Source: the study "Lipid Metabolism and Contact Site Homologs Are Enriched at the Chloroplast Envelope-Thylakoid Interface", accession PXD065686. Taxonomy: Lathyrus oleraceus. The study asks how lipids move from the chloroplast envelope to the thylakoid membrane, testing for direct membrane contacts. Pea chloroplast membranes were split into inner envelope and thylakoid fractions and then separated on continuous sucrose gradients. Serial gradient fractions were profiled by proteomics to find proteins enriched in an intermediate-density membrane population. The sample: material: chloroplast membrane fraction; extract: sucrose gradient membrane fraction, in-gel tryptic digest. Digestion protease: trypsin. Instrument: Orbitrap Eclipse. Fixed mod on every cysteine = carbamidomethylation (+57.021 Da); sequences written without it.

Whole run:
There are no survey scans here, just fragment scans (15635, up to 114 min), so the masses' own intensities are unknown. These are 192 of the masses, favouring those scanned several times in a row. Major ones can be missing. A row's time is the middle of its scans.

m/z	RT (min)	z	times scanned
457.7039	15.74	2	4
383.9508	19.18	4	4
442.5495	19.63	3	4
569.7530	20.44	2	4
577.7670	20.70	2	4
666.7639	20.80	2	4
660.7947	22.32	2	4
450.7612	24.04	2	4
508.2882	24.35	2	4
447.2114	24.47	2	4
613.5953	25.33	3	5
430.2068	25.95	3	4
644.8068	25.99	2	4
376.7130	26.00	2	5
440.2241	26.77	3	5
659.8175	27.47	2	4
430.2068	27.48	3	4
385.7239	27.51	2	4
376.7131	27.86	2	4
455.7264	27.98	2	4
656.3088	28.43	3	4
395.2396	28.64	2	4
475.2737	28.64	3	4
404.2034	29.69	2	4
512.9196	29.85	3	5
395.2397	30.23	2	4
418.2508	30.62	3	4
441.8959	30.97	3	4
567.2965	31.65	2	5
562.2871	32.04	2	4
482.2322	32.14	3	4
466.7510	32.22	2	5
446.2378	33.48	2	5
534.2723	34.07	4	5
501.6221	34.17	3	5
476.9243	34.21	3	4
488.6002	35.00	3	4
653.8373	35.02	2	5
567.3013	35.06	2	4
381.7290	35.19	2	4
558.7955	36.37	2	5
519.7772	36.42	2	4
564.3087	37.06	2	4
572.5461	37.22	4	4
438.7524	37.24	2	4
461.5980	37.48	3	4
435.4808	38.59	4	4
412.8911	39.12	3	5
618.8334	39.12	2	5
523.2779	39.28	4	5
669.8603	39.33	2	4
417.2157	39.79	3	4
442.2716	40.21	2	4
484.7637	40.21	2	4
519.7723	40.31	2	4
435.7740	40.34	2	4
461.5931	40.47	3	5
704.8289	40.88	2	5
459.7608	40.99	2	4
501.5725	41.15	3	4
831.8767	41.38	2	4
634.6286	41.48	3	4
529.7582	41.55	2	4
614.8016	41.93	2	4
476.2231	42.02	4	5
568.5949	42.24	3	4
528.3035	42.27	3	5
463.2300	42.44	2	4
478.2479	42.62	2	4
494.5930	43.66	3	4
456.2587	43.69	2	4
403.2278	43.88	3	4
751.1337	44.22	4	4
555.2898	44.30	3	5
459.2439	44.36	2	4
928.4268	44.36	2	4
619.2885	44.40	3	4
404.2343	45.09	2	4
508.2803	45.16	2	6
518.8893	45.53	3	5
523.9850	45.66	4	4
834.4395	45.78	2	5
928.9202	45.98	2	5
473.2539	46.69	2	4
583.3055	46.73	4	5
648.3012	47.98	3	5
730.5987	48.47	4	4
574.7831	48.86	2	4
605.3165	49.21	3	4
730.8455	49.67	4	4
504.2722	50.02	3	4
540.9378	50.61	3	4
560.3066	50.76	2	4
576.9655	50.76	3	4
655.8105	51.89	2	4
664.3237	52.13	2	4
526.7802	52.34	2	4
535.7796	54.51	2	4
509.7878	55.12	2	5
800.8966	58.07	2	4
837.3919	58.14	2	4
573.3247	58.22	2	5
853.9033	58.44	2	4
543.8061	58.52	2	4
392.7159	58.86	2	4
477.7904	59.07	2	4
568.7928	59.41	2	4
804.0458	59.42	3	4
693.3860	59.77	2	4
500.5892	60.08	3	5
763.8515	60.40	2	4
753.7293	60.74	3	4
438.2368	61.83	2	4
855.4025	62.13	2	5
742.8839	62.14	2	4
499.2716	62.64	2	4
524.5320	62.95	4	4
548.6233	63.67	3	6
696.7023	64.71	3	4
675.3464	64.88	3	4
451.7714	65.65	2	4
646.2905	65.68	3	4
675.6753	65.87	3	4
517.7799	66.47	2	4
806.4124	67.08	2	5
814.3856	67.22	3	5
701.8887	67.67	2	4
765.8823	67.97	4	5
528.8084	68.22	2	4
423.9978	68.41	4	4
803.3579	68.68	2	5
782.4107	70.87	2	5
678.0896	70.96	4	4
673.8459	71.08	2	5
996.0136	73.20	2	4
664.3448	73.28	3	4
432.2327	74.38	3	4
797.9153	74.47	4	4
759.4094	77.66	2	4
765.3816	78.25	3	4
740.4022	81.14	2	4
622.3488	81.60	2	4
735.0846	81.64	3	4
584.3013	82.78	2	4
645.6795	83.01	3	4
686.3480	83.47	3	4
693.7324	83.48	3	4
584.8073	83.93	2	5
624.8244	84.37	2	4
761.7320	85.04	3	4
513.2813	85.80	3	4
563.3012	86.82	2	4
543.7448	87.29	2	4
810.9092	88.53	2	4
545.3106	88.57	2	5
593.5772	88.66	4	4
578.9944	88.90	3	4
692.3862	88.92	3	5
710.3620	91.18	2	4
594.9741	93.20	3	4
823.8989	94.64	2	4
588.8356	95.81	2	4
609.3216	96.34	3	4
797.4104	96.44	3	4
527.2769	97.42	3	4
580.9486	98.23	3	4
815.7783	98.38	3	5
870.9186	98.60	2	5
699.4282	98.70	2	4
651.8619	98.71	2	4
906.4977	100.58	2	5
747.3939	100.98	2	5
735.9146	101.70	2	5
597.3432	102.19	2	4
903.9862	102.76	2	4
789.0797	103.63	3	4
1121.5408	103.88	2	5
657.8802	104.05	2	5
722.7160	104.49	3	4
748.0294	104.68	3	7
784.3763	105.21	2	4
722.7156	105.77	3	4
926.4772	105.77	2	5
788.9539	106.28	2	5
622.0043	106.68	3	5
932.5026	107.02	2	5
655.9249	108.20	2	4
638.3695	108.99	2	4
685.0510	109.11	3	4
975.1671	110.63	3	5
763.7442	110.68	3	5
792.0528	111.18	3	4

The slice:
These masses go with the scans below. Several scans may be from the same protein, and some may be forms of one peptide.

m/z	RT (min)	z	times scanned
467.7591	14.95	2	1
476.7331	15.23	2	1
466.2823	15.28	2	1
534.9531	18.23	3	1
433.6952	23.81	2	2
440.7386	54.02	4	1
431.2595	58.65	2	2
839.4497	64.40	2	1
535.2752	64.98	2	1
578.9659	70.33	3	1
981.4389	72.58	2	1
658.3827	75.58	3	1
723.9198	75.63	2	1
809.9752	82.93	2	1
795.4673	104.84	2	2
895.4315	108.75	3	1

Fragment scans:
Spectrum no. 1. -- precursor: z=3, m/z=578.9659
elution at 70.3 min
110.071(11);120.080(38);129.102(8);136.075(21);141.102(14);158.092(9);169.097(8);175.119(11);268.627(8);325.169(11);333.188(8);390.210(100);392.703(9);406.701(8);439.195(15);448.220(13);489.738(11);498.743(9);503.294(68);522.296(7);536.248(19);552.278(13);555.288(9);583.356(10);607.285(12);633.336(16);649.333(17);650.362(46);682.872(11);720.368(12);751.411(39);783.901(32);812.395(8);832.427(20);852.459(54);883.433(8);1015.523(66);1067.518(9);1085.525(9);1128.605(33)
Identified fragments: 175.119 (y1) | 333.188 (y3) | 390.210 (y4) | 503.294 (y5) | 650.362 (y6) | 751.411 (y7) | 852.459 (y8) | 1015.523 (y9) | 1128.605 (y10) | 633.336 (y11++) | 682.872 (y12++) | 783.901 (y14++) | 832.427 (y15++) | 555.288 (y15+++) | 169.097 (b2) | 607.285 (b6) | 720.368 (b7) | 883.433 (b8) | 1085.525 (b10) | 158.092 (y1-NH3) | 1067.518 (b10-H2O) | 141.102 (a2) | 439.195 (SDVH internal) | 536.248 (PSDVH internal) | 649.333 (PSDVHL internal) | 110.071 (imm H) | 120.080 (imm F) | 136.075 (imm Y)
Rank 1: APSDVHLYTTFIGGTR (confident, 99%)
Source protein: Protoporphyrinogen oxidase (KIW84_035326, A0A9D4Y5T2)

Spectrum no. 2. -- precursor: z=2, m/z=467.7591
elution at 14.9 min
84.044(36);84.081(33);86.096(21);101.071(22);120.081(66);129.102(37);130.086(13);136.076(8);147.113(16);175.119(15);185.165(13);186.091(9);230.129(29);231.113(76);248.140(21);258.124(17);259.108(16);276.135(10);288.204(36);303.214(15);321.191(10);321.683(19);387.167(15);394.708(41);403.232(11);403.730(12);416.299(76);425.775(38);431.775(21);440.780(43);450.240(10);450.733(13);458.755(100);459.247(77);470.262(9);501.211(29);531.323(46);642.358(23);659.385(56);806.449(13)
Identified fragments: 147.113 (y1) | 303.214 (y2) | 416.299 (y3) | 531.323 (y4) | 659.385 (y5) | 806.449 (y6) | 403.730 (y6++) | 276.135 (b2) | 394.708 (b6++) | 129.102 (y1-H2O) | 130.086 (y1-NH3) | 642.358 (y5-NH3) | 321.191 (y5-H2O++) | 321.683 (y5-NH3++) | 258.124 (b2-H2O) | 259.108 (b2-NH3) | 387.167 (b3-NH3) | 501.211 (b4-H2O) | 101.071 (a1) | 248.140 (a2) | 458.755 (p-H2O++) | 459.247 (p-NH3++) | 84.044 (imm Q-NH3) | 84.081 (imm K-NH3) | 86.096 (imm L/I) | 120.081 (imm F)
Rank 1: QFQDLRK (confident, 99%)
Source protein: Large ribosomal subunit protein uL10c (KIW84_040229, A0A9D4X4R9)

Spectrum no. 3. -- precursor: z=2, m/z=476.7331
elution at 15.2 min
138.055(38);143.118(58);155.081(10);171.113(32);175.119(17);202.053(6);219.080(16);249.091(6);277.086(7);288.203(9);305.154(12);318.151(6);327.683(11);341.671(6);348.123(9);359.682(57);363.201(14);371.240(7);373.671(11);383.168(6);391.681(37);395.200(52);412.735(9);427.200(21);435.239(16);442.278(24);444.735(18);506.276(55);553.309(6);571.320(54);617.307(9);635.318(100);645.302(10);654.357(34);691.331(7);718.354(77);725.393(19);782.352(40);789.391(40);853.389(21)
Identified fragments: 175.119 (y1) | 288.203 (y2) | 435.239 (y3) | 506.276 (y4) | 635.318 (y5) | 782.352 (y6) | 391.681 (y6++) | 853.389 (y7) | 427.200 (y7++) | 171.113 (b2) | 318.151 (b3) | 371.240 (y3-CH4SO) | 442.278 (y4-CH4SO) | 571.320 (y5-CH4SO) | 617.307 (y5-H2O) | 718.354 (y6-CH4SO) | 359.682 (y6-CH4SO++) | 383.168 (y6-NH3++) | 789.391 (y7-CH4SO) | 395.200 (y7-CH4SO++) | 143.118 (a2) | 444.735 (p-CH4SO++) | 219.080 (AM[Oxidation] internal) | 249.091 (M[Oxidation]E-CO internal) | 277.086 (M[Oxidation]E internal) | 348.123 (AM[Oxidation]E internal)
Rank 1: VAM[Oxidation]EAM[Oxidation]IR (confident, 99%)
Source protein: Beta-glucosidase-like sfr2 (KIW84_040807, A0A9D4X830)

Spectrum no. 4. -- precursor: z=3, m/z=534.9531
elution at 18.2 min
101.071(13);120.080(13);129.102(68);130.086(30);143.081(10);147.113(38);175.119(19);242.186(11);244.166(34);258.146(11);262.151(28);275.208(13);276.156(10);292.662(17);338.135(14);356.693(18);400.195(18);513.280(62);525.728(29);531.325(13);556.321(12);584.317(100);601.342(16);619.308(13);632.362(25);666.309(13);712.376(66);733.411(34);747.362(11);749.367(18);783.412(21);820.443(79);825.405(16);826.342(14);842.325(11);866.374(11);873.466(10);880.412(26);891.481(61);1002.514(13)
Identified fragments: 147.113 (y1) | 275.208 (y2) | 632.362 (y5) | 733.411 (y6) | 820.443 (y7) | 891.481 (y8) | 400.195 (b3) | 513.280 (b4) | 584.317 (b5) | 292.662 (b5++) | 712.376 (b6) | 356.693 (b6++) | 783.412 (b7) | 129.102 (y1-H2O) | 130.086 (y1-NH3) | 873.466 (y8-H2O) | 1002.514 (y9-NH3) | 556.321 (a5) | 242.186 (LK internal) | 101.071 (imm Q)
Rank 1: NRELAQASTDELKK (confident, 99%)
Source protein: Protoporphyrinogen oxidase (KIW84_035326, A0A9D4Y5T2)

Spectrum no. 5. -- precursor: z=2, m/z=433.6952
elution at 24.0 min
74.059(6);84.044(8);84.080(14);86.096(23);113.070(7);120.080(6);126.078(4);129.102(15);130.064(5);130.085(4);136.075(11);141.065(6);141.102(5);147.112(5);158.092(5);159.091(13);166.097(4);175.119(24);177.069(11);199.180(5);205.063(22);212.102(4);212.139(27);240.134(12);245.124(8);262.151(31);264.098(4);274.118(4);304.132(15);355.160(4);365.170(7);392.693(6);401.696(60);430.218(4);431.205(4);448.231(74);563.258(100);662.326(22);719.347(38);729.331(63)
Identified fragments: 175.119 (y1) | 262.151 (y2) | 448.231 (y3) | 563.258 (y4) | 662.326 (y5) | 719.347 (y6) | 205.063 (b2) | 304.132 (b3) | 158.092 (y1-NH3) | 245.124 (y2-NH3) | 430.218 (y3-H2O) | 431.205 (y3-NH3) | 141.065 (b2-CH4SO) | 240.134 (b3-CH4SO) | 355.160 (b4-CH4SO) | 177.069 (a2) | 401.696 (p-CH4SO++) | 274.118 (WS internal) | 159.091 (imm W)
Rank 1: M[Oxidation]GVDWSR (confident, 99%)
Source protein: Beta-glucosidase-like sfr2 (KIW84_040807, A0A9D4X830)

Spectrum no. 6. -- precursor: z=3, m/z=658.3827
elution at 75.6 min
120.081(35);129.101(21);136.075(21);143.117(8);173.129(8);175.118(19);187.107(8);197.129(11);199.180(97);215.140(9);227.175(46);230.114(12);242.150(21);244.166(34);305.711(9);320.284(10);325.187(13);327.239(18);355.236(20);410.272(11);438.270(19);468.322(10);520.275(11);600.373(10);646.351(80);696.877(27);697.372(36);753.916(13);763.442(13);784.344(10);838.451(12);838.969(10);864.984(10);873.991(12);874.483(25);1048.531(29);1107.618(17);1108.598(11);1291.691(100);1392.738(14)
Identified fragments: 244.166 (y2) | 187.107 (y3++) | 600.373 (y5) | 763.442 (y6) | 1107.618 (y10) | 1291.691 (y12) | 646.351 (y12++) | 1392.738 (y13) | 696.877 (y13++) | 873.991 (y17++) | 227.175 (b2) | 355.236 (b4) | 468.322 (b5) | 129.101 (y1-H2O) | 242.150 (y4-H2O++) | 864.984 (y17-H2O++) | 199.180 (a2) | 327.239 (a4) | 197.129 (LT-H2O internal) | 215.140 (LT internal) | 520.275 (YVKE internal) | 136.075 (imm Y) | 697.372 (y13++ M+1)
Rank 1: ILAGLLTPSSGTVYVKEPK (confident, 99%)
Source protein: ABC transporter I member 10 (KIW84_052005, A0A9D4WQY7)

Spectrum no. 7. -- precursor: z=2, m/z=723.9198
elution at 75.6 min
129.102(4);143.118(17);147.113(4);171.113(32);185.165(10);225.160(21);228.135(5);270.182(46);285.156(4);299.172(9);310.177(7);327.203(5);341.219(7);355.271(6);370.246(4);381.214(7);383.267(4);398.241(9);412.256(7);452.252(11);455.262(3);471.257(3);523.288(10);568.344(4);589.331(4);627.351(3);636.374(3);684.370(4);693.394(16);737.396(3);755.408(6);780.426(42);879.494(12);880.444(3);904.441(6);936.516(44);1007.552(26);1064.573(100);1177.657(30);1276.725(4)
Identified fragments: 147.113 (y1) | 310.177 (y2) | 381.214 (y3) | 452.252 (y4) | 523.288 (y5) | 636.374 (y6) | 693.394 (y7) | 780.426 (y8) | 879.494 (y9) | 936.516 (y10) | 1007.552 (y11) | 1064.573 (y12) | 1177.657 (y13) | 589.331 (y13++) | 1276.725 (y14) | 171.113 (b2) | 270.182 (b3) | 383.267 (b4) | 568.344 (b7) | 129.102 (y1-H2O) | 143.118 (a2) | 355.271 (a4) | 228.135 (AGV internal) | 285.156 (GAGV internal) | 299.172 (IGAG internal) | 327.203 (LAAA internal) | 341.219 (AVIG internal)
Rank 1: VAVIGAGVSGLAAAYK (confident, 99%)
Source protein: Protoporphyrinogen oxidase (KIW84_035326, A0A9D4Y5T2)

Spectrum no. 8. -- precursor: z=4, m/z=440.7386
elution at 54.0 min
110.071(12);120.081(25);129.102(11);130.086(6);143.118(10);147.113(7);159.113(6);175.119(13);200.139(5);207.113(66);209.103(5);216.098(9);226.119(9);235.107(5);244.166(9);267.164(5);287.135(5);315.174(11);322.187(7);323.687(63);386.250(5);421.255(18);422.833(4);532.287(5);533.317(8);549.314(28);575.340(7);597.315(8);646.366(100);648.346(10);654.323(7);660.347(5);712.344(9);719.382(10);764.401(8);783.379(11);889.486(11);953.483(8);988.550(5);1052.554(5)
Identified fragments: 175.119 (y1) | 597.315 (y4) | 712.344 (y5) | 783.379 (y6) | 953.483 (y8) | 1052.554 (y9) | 159.113 (a2) | 110.071 (imm H)
Rank 1: VSQALHAVGLADYMKR as its M+1 isotope (fairly confident, 90%)
Source protein: ABC transporter I member 10 (KIW84_052005, A0A9D4WQY7)

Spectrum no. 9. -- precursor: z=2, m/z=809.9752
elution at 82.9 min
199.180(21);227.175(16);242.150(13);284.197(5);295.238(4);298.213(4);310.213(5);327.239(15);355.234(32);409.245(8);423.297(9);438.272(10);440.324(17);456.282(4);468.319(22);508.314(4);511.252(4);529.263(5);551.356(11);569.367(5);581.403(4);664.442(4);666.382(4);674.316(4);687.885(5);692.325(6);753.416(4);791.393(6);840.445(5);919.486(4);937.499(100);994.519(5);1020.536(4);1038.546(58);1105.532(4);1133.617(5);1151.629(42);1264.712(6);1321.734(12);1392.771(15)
Compared with scan 6, the neutral mass is about 354.19 Da lighter. Shared peaks include that scan's b2, b4 and b5. Shifted by that mass: that scan's y6 to 409.245 (y3 here), y10 to 753.416 (y7 here), y12 to 937.499 (y9 here), y13 to 1038.546 (y10 here).
Identified fragments: 409.245 (y3) | 508.314 (y4) | 666.382 (y6) | 753.416 (y7) | 840.445 (y8) | 937.499 (y9) | 1038.546 (y10) | 1151.629 (y11) | 1264.712 (y12) | 1321.734 (y13) | 1392.771 (y14) | 227.175 (b2) | 298.213 (b3) | 355.234 (b4) | 468.319 (b5) | 581.403 (b6) | 919.486 (y9-H2O) | 1020.536 (y10-H2O) | 1133.617 (y11-H2O) | 687.885 (y14-H2O++) | 664.442 (b7-H2O) | 199.180 (a2) | 327.239 (a4) | 440.324 (a5) | 242.150 (LAG internal) | 284.197 (GLL internal) | 529.263 (PSSGTV internal)
Rank 1: ILAGLLTPSSGTVYVK (confident, 99%)
Source protein: ABC transporter I member 10 (KIW84_052005, A0A9D4WQY7)

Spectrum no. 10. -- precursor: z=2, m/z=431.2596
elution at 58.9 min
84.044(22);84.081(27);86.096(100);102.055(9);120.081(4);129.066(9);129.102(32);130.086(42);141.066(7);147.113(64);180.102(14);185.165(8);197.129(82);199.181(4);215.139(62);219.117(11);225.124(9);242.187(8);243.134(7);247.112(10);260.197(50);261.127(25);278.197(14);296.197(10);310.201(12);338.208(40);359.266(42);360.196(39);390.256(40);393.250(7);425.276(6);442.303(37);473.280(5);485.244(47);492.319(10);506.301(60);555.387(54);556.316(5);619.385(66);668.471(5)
Identified fragments: 147.113 (y1) | 260.197 (y2) | 359.266 (y3) | 506.301 (y4) | 619.385 (y5) | 243.134 (b2) | 129.102 (y1-H2O) | 130.086 (y1-NH3) | 242.187 (y2-H2O) | 442.303 (y4-CH4SO) | 555.387 (y5-CH4SO) | 668.471 (y6-CH4SO) | 225.124 (b2-H2O) | 338.208 (b3-H2O) | 485.244 (b4-H2O) | 102.055 (a1) | 215.139 (a2) | 219.117 (M[Oxidation]V-CO internal) | 247.112 (M[Oxidation]V internal) | 261.127 (LM[Oxidation] internal) | 360.196 (LM[Oxidation]V internal) | 473.280 (LLM[Oxidation]V internal) | 84.044 (imm E-H2O) | 84.081 (imm K-NH3) | 86.096 (imm L/I)
Rank 1: ELLM[Oxidation]VLK (confident, 99%)
Source protein: Large ribosomal subunit protein uL10c (KIW84_040229, A0A9D4X4R9)

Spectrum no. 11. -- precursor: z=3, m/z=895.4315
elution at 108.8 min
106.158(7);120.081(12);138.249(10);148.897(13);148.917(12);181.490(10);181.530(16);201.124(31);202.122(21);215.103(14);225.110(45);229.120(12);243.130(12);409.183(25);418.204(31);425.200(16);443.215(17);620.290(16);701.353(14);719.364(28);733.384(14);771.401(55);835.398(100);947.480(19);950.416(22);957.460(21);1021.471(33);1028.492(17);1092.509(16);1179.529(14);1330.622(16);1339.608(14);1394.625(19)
Identified fragments: 409.183 (y3) | 835.398 (y7) | 418.204 (y7++) | 950.416 (y8) | 1021.471 (y9) | 1092.509 (y10) | 1179.529 (y11) | 1394.625 (y14) | 229.120 (b2) | 443.215 (b4) | 719.364 (b6) | 947.480 (b8) | 771.401 (y7-CH4SO) | 1330.622 (y14-CH4SO) | 425.200 (b4-H2O) | 701.353 (b6-H2O) | 201.124 (a2) | 215.103 (VD internal) | 120.081 (imm F)
Rank 1: EVVDYLIDPFVGGTSAADPESLSM[Oxidation]R (fairly confident, 90%)
Source protein: Protoporphyrinogen oxidase (KIW84_035326, A0A9D4Y5T2)

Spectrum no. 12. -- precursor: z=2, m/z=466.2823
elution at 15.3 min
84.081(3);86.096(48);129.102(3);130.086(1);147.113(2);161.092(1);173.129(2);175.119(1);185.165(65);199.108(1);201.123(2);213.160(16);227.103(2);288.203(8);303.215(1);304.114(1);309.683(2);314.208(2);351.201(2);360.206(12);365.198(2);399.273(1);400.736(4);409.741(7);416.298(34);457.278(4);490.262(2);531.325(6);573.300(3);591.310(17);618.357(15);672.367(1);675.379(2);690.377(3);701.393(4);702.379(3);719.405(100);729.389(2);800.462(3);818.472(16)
Identified fragments: 147.113 (y1) | 303.215 (y2) | 416.298 (y3) | 531.325 (y4) | 618.357 (y5) | 309.683 (y5++) | 719.405 (y6) | 360.206 (y6++) | 818.472 (y7) | 409.741 (y7++) | 213.160 (b2) | 314.208 (b3) | 129.102 (y1-H2O) | 130.086 (y1-NH3) | 399.273 (y3-NH3) | 701.393 (y6-H2O) | 702.379 (y6-NH3) | 351.201 (y6-H2O++) | 800.462 (y7-H2O) | 400.736 (y7-H2O++) | 185.165 (a2) | 457.278 (p-H2O++) | 173.129 (VT-CO internal) | 201.123 (VT internal) | 304.114 (TSD internal) | 84.081 (imm K-NH3) | 86.096 (imm L/I)
Rank 1: IVTSDLRK (confident, 99%)
Source protein: Protoporphyrinogen oxidase (KIW84_035326, A0A9D4Y5T2)

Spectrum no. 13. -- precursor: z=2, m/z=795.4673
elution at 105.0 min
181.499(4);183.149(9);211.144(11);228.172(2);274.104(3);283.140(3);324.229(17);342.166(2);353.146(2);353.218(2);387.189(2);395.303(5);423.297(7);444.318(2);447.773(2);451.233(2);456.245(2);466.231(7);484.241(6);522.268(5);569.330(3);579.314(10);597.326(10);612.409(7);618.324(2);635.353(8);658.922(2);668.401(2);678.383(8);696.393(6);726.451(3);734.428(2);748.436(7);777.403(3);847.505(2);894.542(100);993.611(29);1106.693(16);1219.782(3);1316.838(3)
Identified fragments: 444.318 (y4) | 612.409 (y6) | 726.451 (y7) | 894.542 (y9) | 447.773 (y9++) | 993.611 (y10) | 1106.693 (y11) | 1219.782 (y12) | 1316.838 (y13) | 658.922 (y13++) | 274.104 (b3) | 484.241 (b5) | 597.326 (b6) | 696.393 (b7) | 353.146 (b4-H2O) | 466.231 (b5-H2O) | 579.314 (b6-H2O) | 678.383 (b7-H2O) | 456.245 (a5) | 569.330 (a6) | 668.401 (a7) | 183.149 (PL-CO internal) | 211.144 (PL internal) | 283.140 (PAN internal) | 324.229 (PLL internal) | 353.218 (PAAL internal) | 423.297 (PLLV internal) | 451.233 (PANPA internal) | 522.268 (PANPAA internal)
Rank 1: N[Deamidated]GTPLLVPANPAALLK (confident, 98%)
Source protein: Protoporphyrinogen oxidase (KIW84_035326, A0A9D4Y5T2)

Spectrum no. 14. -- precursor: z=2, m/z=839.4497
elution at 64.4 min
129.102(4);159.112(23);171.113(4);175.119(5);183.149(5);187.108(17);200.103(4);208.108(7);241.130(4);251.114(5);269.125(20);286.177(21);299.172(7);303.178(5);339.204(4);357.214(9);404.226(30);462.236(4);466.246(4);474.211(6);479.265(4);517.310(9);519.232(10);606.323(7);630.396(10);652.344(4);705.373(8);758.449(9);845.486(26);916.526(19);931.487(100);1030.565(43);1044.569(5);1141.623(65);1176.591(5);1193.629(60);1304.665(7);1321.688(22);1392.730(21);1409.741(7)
Identified fragments: 175.119 (y1) | 303.178 (y2) | 404.226 (y3) | 517.310 (y4) | 630.396 (y5) | 758.449 (y6) | 845.486 (y7) | 916.526 (y8) | 1030.565 (y9) | 1193.629 (y10) | 1321.688 (y11) | 1392.730 (y12) | 187.108 (b2) | 286.177 (b3) | 357.214 (b4) | 1304.665 (y11-NH3) | 652.344 (y11-H2O++) | 339.204 (b4-H2O) | 159.112 (a2) | 171.113 (VA internal) | 200.103 (AQ internal) | 299.172 (VAQ internal) | 462.236 (VAQY internal)
Rank 1: SVVAQYNASQLITQR (confident, 99%)
Source protein: Prohibitin (KIW84_073807, A0A9D4VPM9)

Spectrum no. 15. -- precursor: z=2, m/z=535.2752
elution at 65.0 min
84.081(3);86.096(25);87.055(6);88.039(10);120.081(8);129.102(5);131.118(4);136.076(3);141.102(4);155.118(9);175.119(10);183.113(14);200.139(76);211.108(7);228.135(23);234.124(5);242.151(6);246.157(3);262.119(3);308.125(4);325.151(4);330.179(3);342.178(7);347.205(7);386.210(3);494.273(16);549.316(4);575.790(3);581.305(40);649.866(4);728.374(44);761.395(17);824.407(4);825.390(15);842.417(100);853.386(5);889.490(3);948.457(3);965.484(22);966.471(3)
Identified fragments: 175.119 (y1) | 246.157 (y2) | 347.205 (y3) | 494.273 (y4) | 581.305 (y5) | 728.374 (y6) | 842.417 (y7) | 228.135 (b2) | 342.178 (b3) | 330.179 (y3-NH3) | 825.390 (y7-NH3) | 211.108 (b2-NH3) | 325.151 (b3-NH3) | 87.055 (a1) | 200.139 (a2) | 234.124 (NF-CO internal) | 262.119 (NF internal) | 86.096 (imm L/I) | 120.081 (imm F)
Rank 1: NLNFSFTAR (confident, 99%)
Source protein: ABC transporter I member 10 (KIW84_052005, A0A9D4WQY7)

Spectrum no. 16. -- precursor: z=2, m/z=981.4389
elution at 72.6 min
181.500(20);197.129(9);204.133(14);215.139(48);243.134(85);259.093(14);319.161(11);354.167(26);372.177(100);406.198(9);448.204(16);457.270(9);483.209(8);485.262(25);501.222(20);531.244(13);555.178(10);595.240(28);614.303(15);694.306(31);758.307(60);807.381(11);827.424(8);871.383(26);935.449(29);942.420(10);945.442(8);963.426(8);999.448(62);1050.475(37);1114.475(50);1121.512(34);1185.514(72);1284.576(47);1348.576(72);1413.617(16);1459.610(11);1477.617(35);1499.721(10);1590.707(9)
Identified fragments: 204.133 (y2) | 319.161 (y3) | 448.204 (y4) | 595.240 (y5) | 758.307 (y6) | 871.383 (y7) | 942.420 (y8) | 999.448 (y9) | 1114.475 (y10) | 1185.514 (y11) | 1348.576 (y12) | 1477.617 (y13) | 1590.707 (y14) | 243.134 (b2) | 372.177 (b3) | 485.262 (b4) | 614.303 (b5) | 963.426 (b8) | 531.244 (y5-CH4SO) | 694.306 (y6-CH4SO) | 935.449 (y9-CH4SO) | 1050.475 (y10-CH4SO) | 1121.512 (y11-CH4SO) | 1284.576 (y12-CH4SO) | 1413.617 (y13-CH4SO) | 1459.610 (y13-H2O) | 354.167 (b3-H2O) | 215.139 (a2) | 457.270 (a4) | 259.093 (EE internal) | 406.198 (LEY internal) | 501.222 (EELE internal) | 555.178 (YM[Oxidation]ED internal)
Rank 1: LEELEYADGAIYM[Oxidation]EDGK (confident, 99%)
Source protein: ABC transporter I member 10 (KIW84_052005, A0A9D4WQY7)

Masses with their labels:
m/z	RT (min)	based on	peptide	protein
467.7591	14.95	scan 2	QFQDLRK	Large ribosomal subunit protein uL10c (A0A9D4X4R9)
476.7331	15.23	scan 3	VAM[Oxidation]EAM[Oxidation]IR	Beta-glucosidase-like sfr2 (A0A9D4X830)
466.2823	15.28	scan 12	IVTSDLRK	Protoporphyrinogen oxidase (A0A9D4Y5T2)
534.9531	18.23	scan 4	NRELAQASTDELKK	Protoporphyrinogen oxidase (A0A9D4Y5T2)
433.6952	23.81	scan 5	M[Oxidation]GVDWSR	Beta-glucosidase-like sfr2 (A0A9D4X830)
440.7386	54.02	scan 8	VSQALHAVGLADYMKR as its M+1 isotope	ABC transporter I member 10 (A0A9D4WQY7)
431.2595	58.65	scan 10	ELLM[Oxidation]VLK	Large ribosomal subunit protein uL10c (A0A9D4X4R9)
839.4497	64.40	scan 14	SVVAQYNASQLITQR	Prohibitin (A0A9D4VPM9)
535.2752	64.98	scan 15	NLNFSFTAR	ABC transporter I member 10 (A0A9D4WQY7)
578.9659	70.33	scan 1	APSDVHLYTTFIGGTR	Protoporphyrinogen oxidase (A0A9D4Y5T2)
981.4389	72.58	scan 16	LEELEYADGAIYM[Oxidation]EDGK	ABC transporter I member 10 (A0A9D4WQY7)
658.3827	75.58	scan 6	ILAGLLTPSSGTVYVKEPK	ABC transporter I member 10 (A0A9D4WQY7)
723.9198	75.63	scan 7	VAVIGAGVSGLAAAYK	Protoporphyrinogen oxidase (A0A9D4Y5T2)
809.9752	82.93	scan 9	ILAGLLTPSSGTVYVK	ABC transporter I member 10 (A0A9D4WQY7)
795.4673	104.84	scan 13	N[Deamidated]GTPLLVPANPAALLK	Protoporphyrinogen oxidase (A0A9D4Y5T2)
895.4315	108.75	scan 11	EVVDYLIDPFVGGTSAADPESLSM[Oxidation]R	Protoporphyrinogen oxidase (A0A9D4Y5T2)

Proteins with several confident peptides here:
- Scans 1, 4, 7, 11, 12 and 13: 6 peptides of Protoporphyrinogen oxidase (KIW84_035326, A0A9D4Y5T2). These scans cover residues 18-33, 105-120, 167-191 and 382-419 of its 502 residues.
- Scans 2 and 10: 2 peptides of Large ribosomal subunit protein uL10c (KIW84_040229, A0A9D4X4R9). These scans cover residues 89-95 and 214-220 of its 235 residues.
- Scans 3 and 5: 2 peptides of Beta-glucosidase-like sfr2 (KIW84_040807, A0A9D4X830). These scans cover residues 131-138 and 195-201 of its 630 residues.
- Scans 6, 8, 9, 15 and 16: 5 peptides of ABC transporter I member 10 (KIW84_052005, A0A9D4WQY7). These scans cover residues 52-60, 97-115, 153-168 and 234-250 of its 277 residues.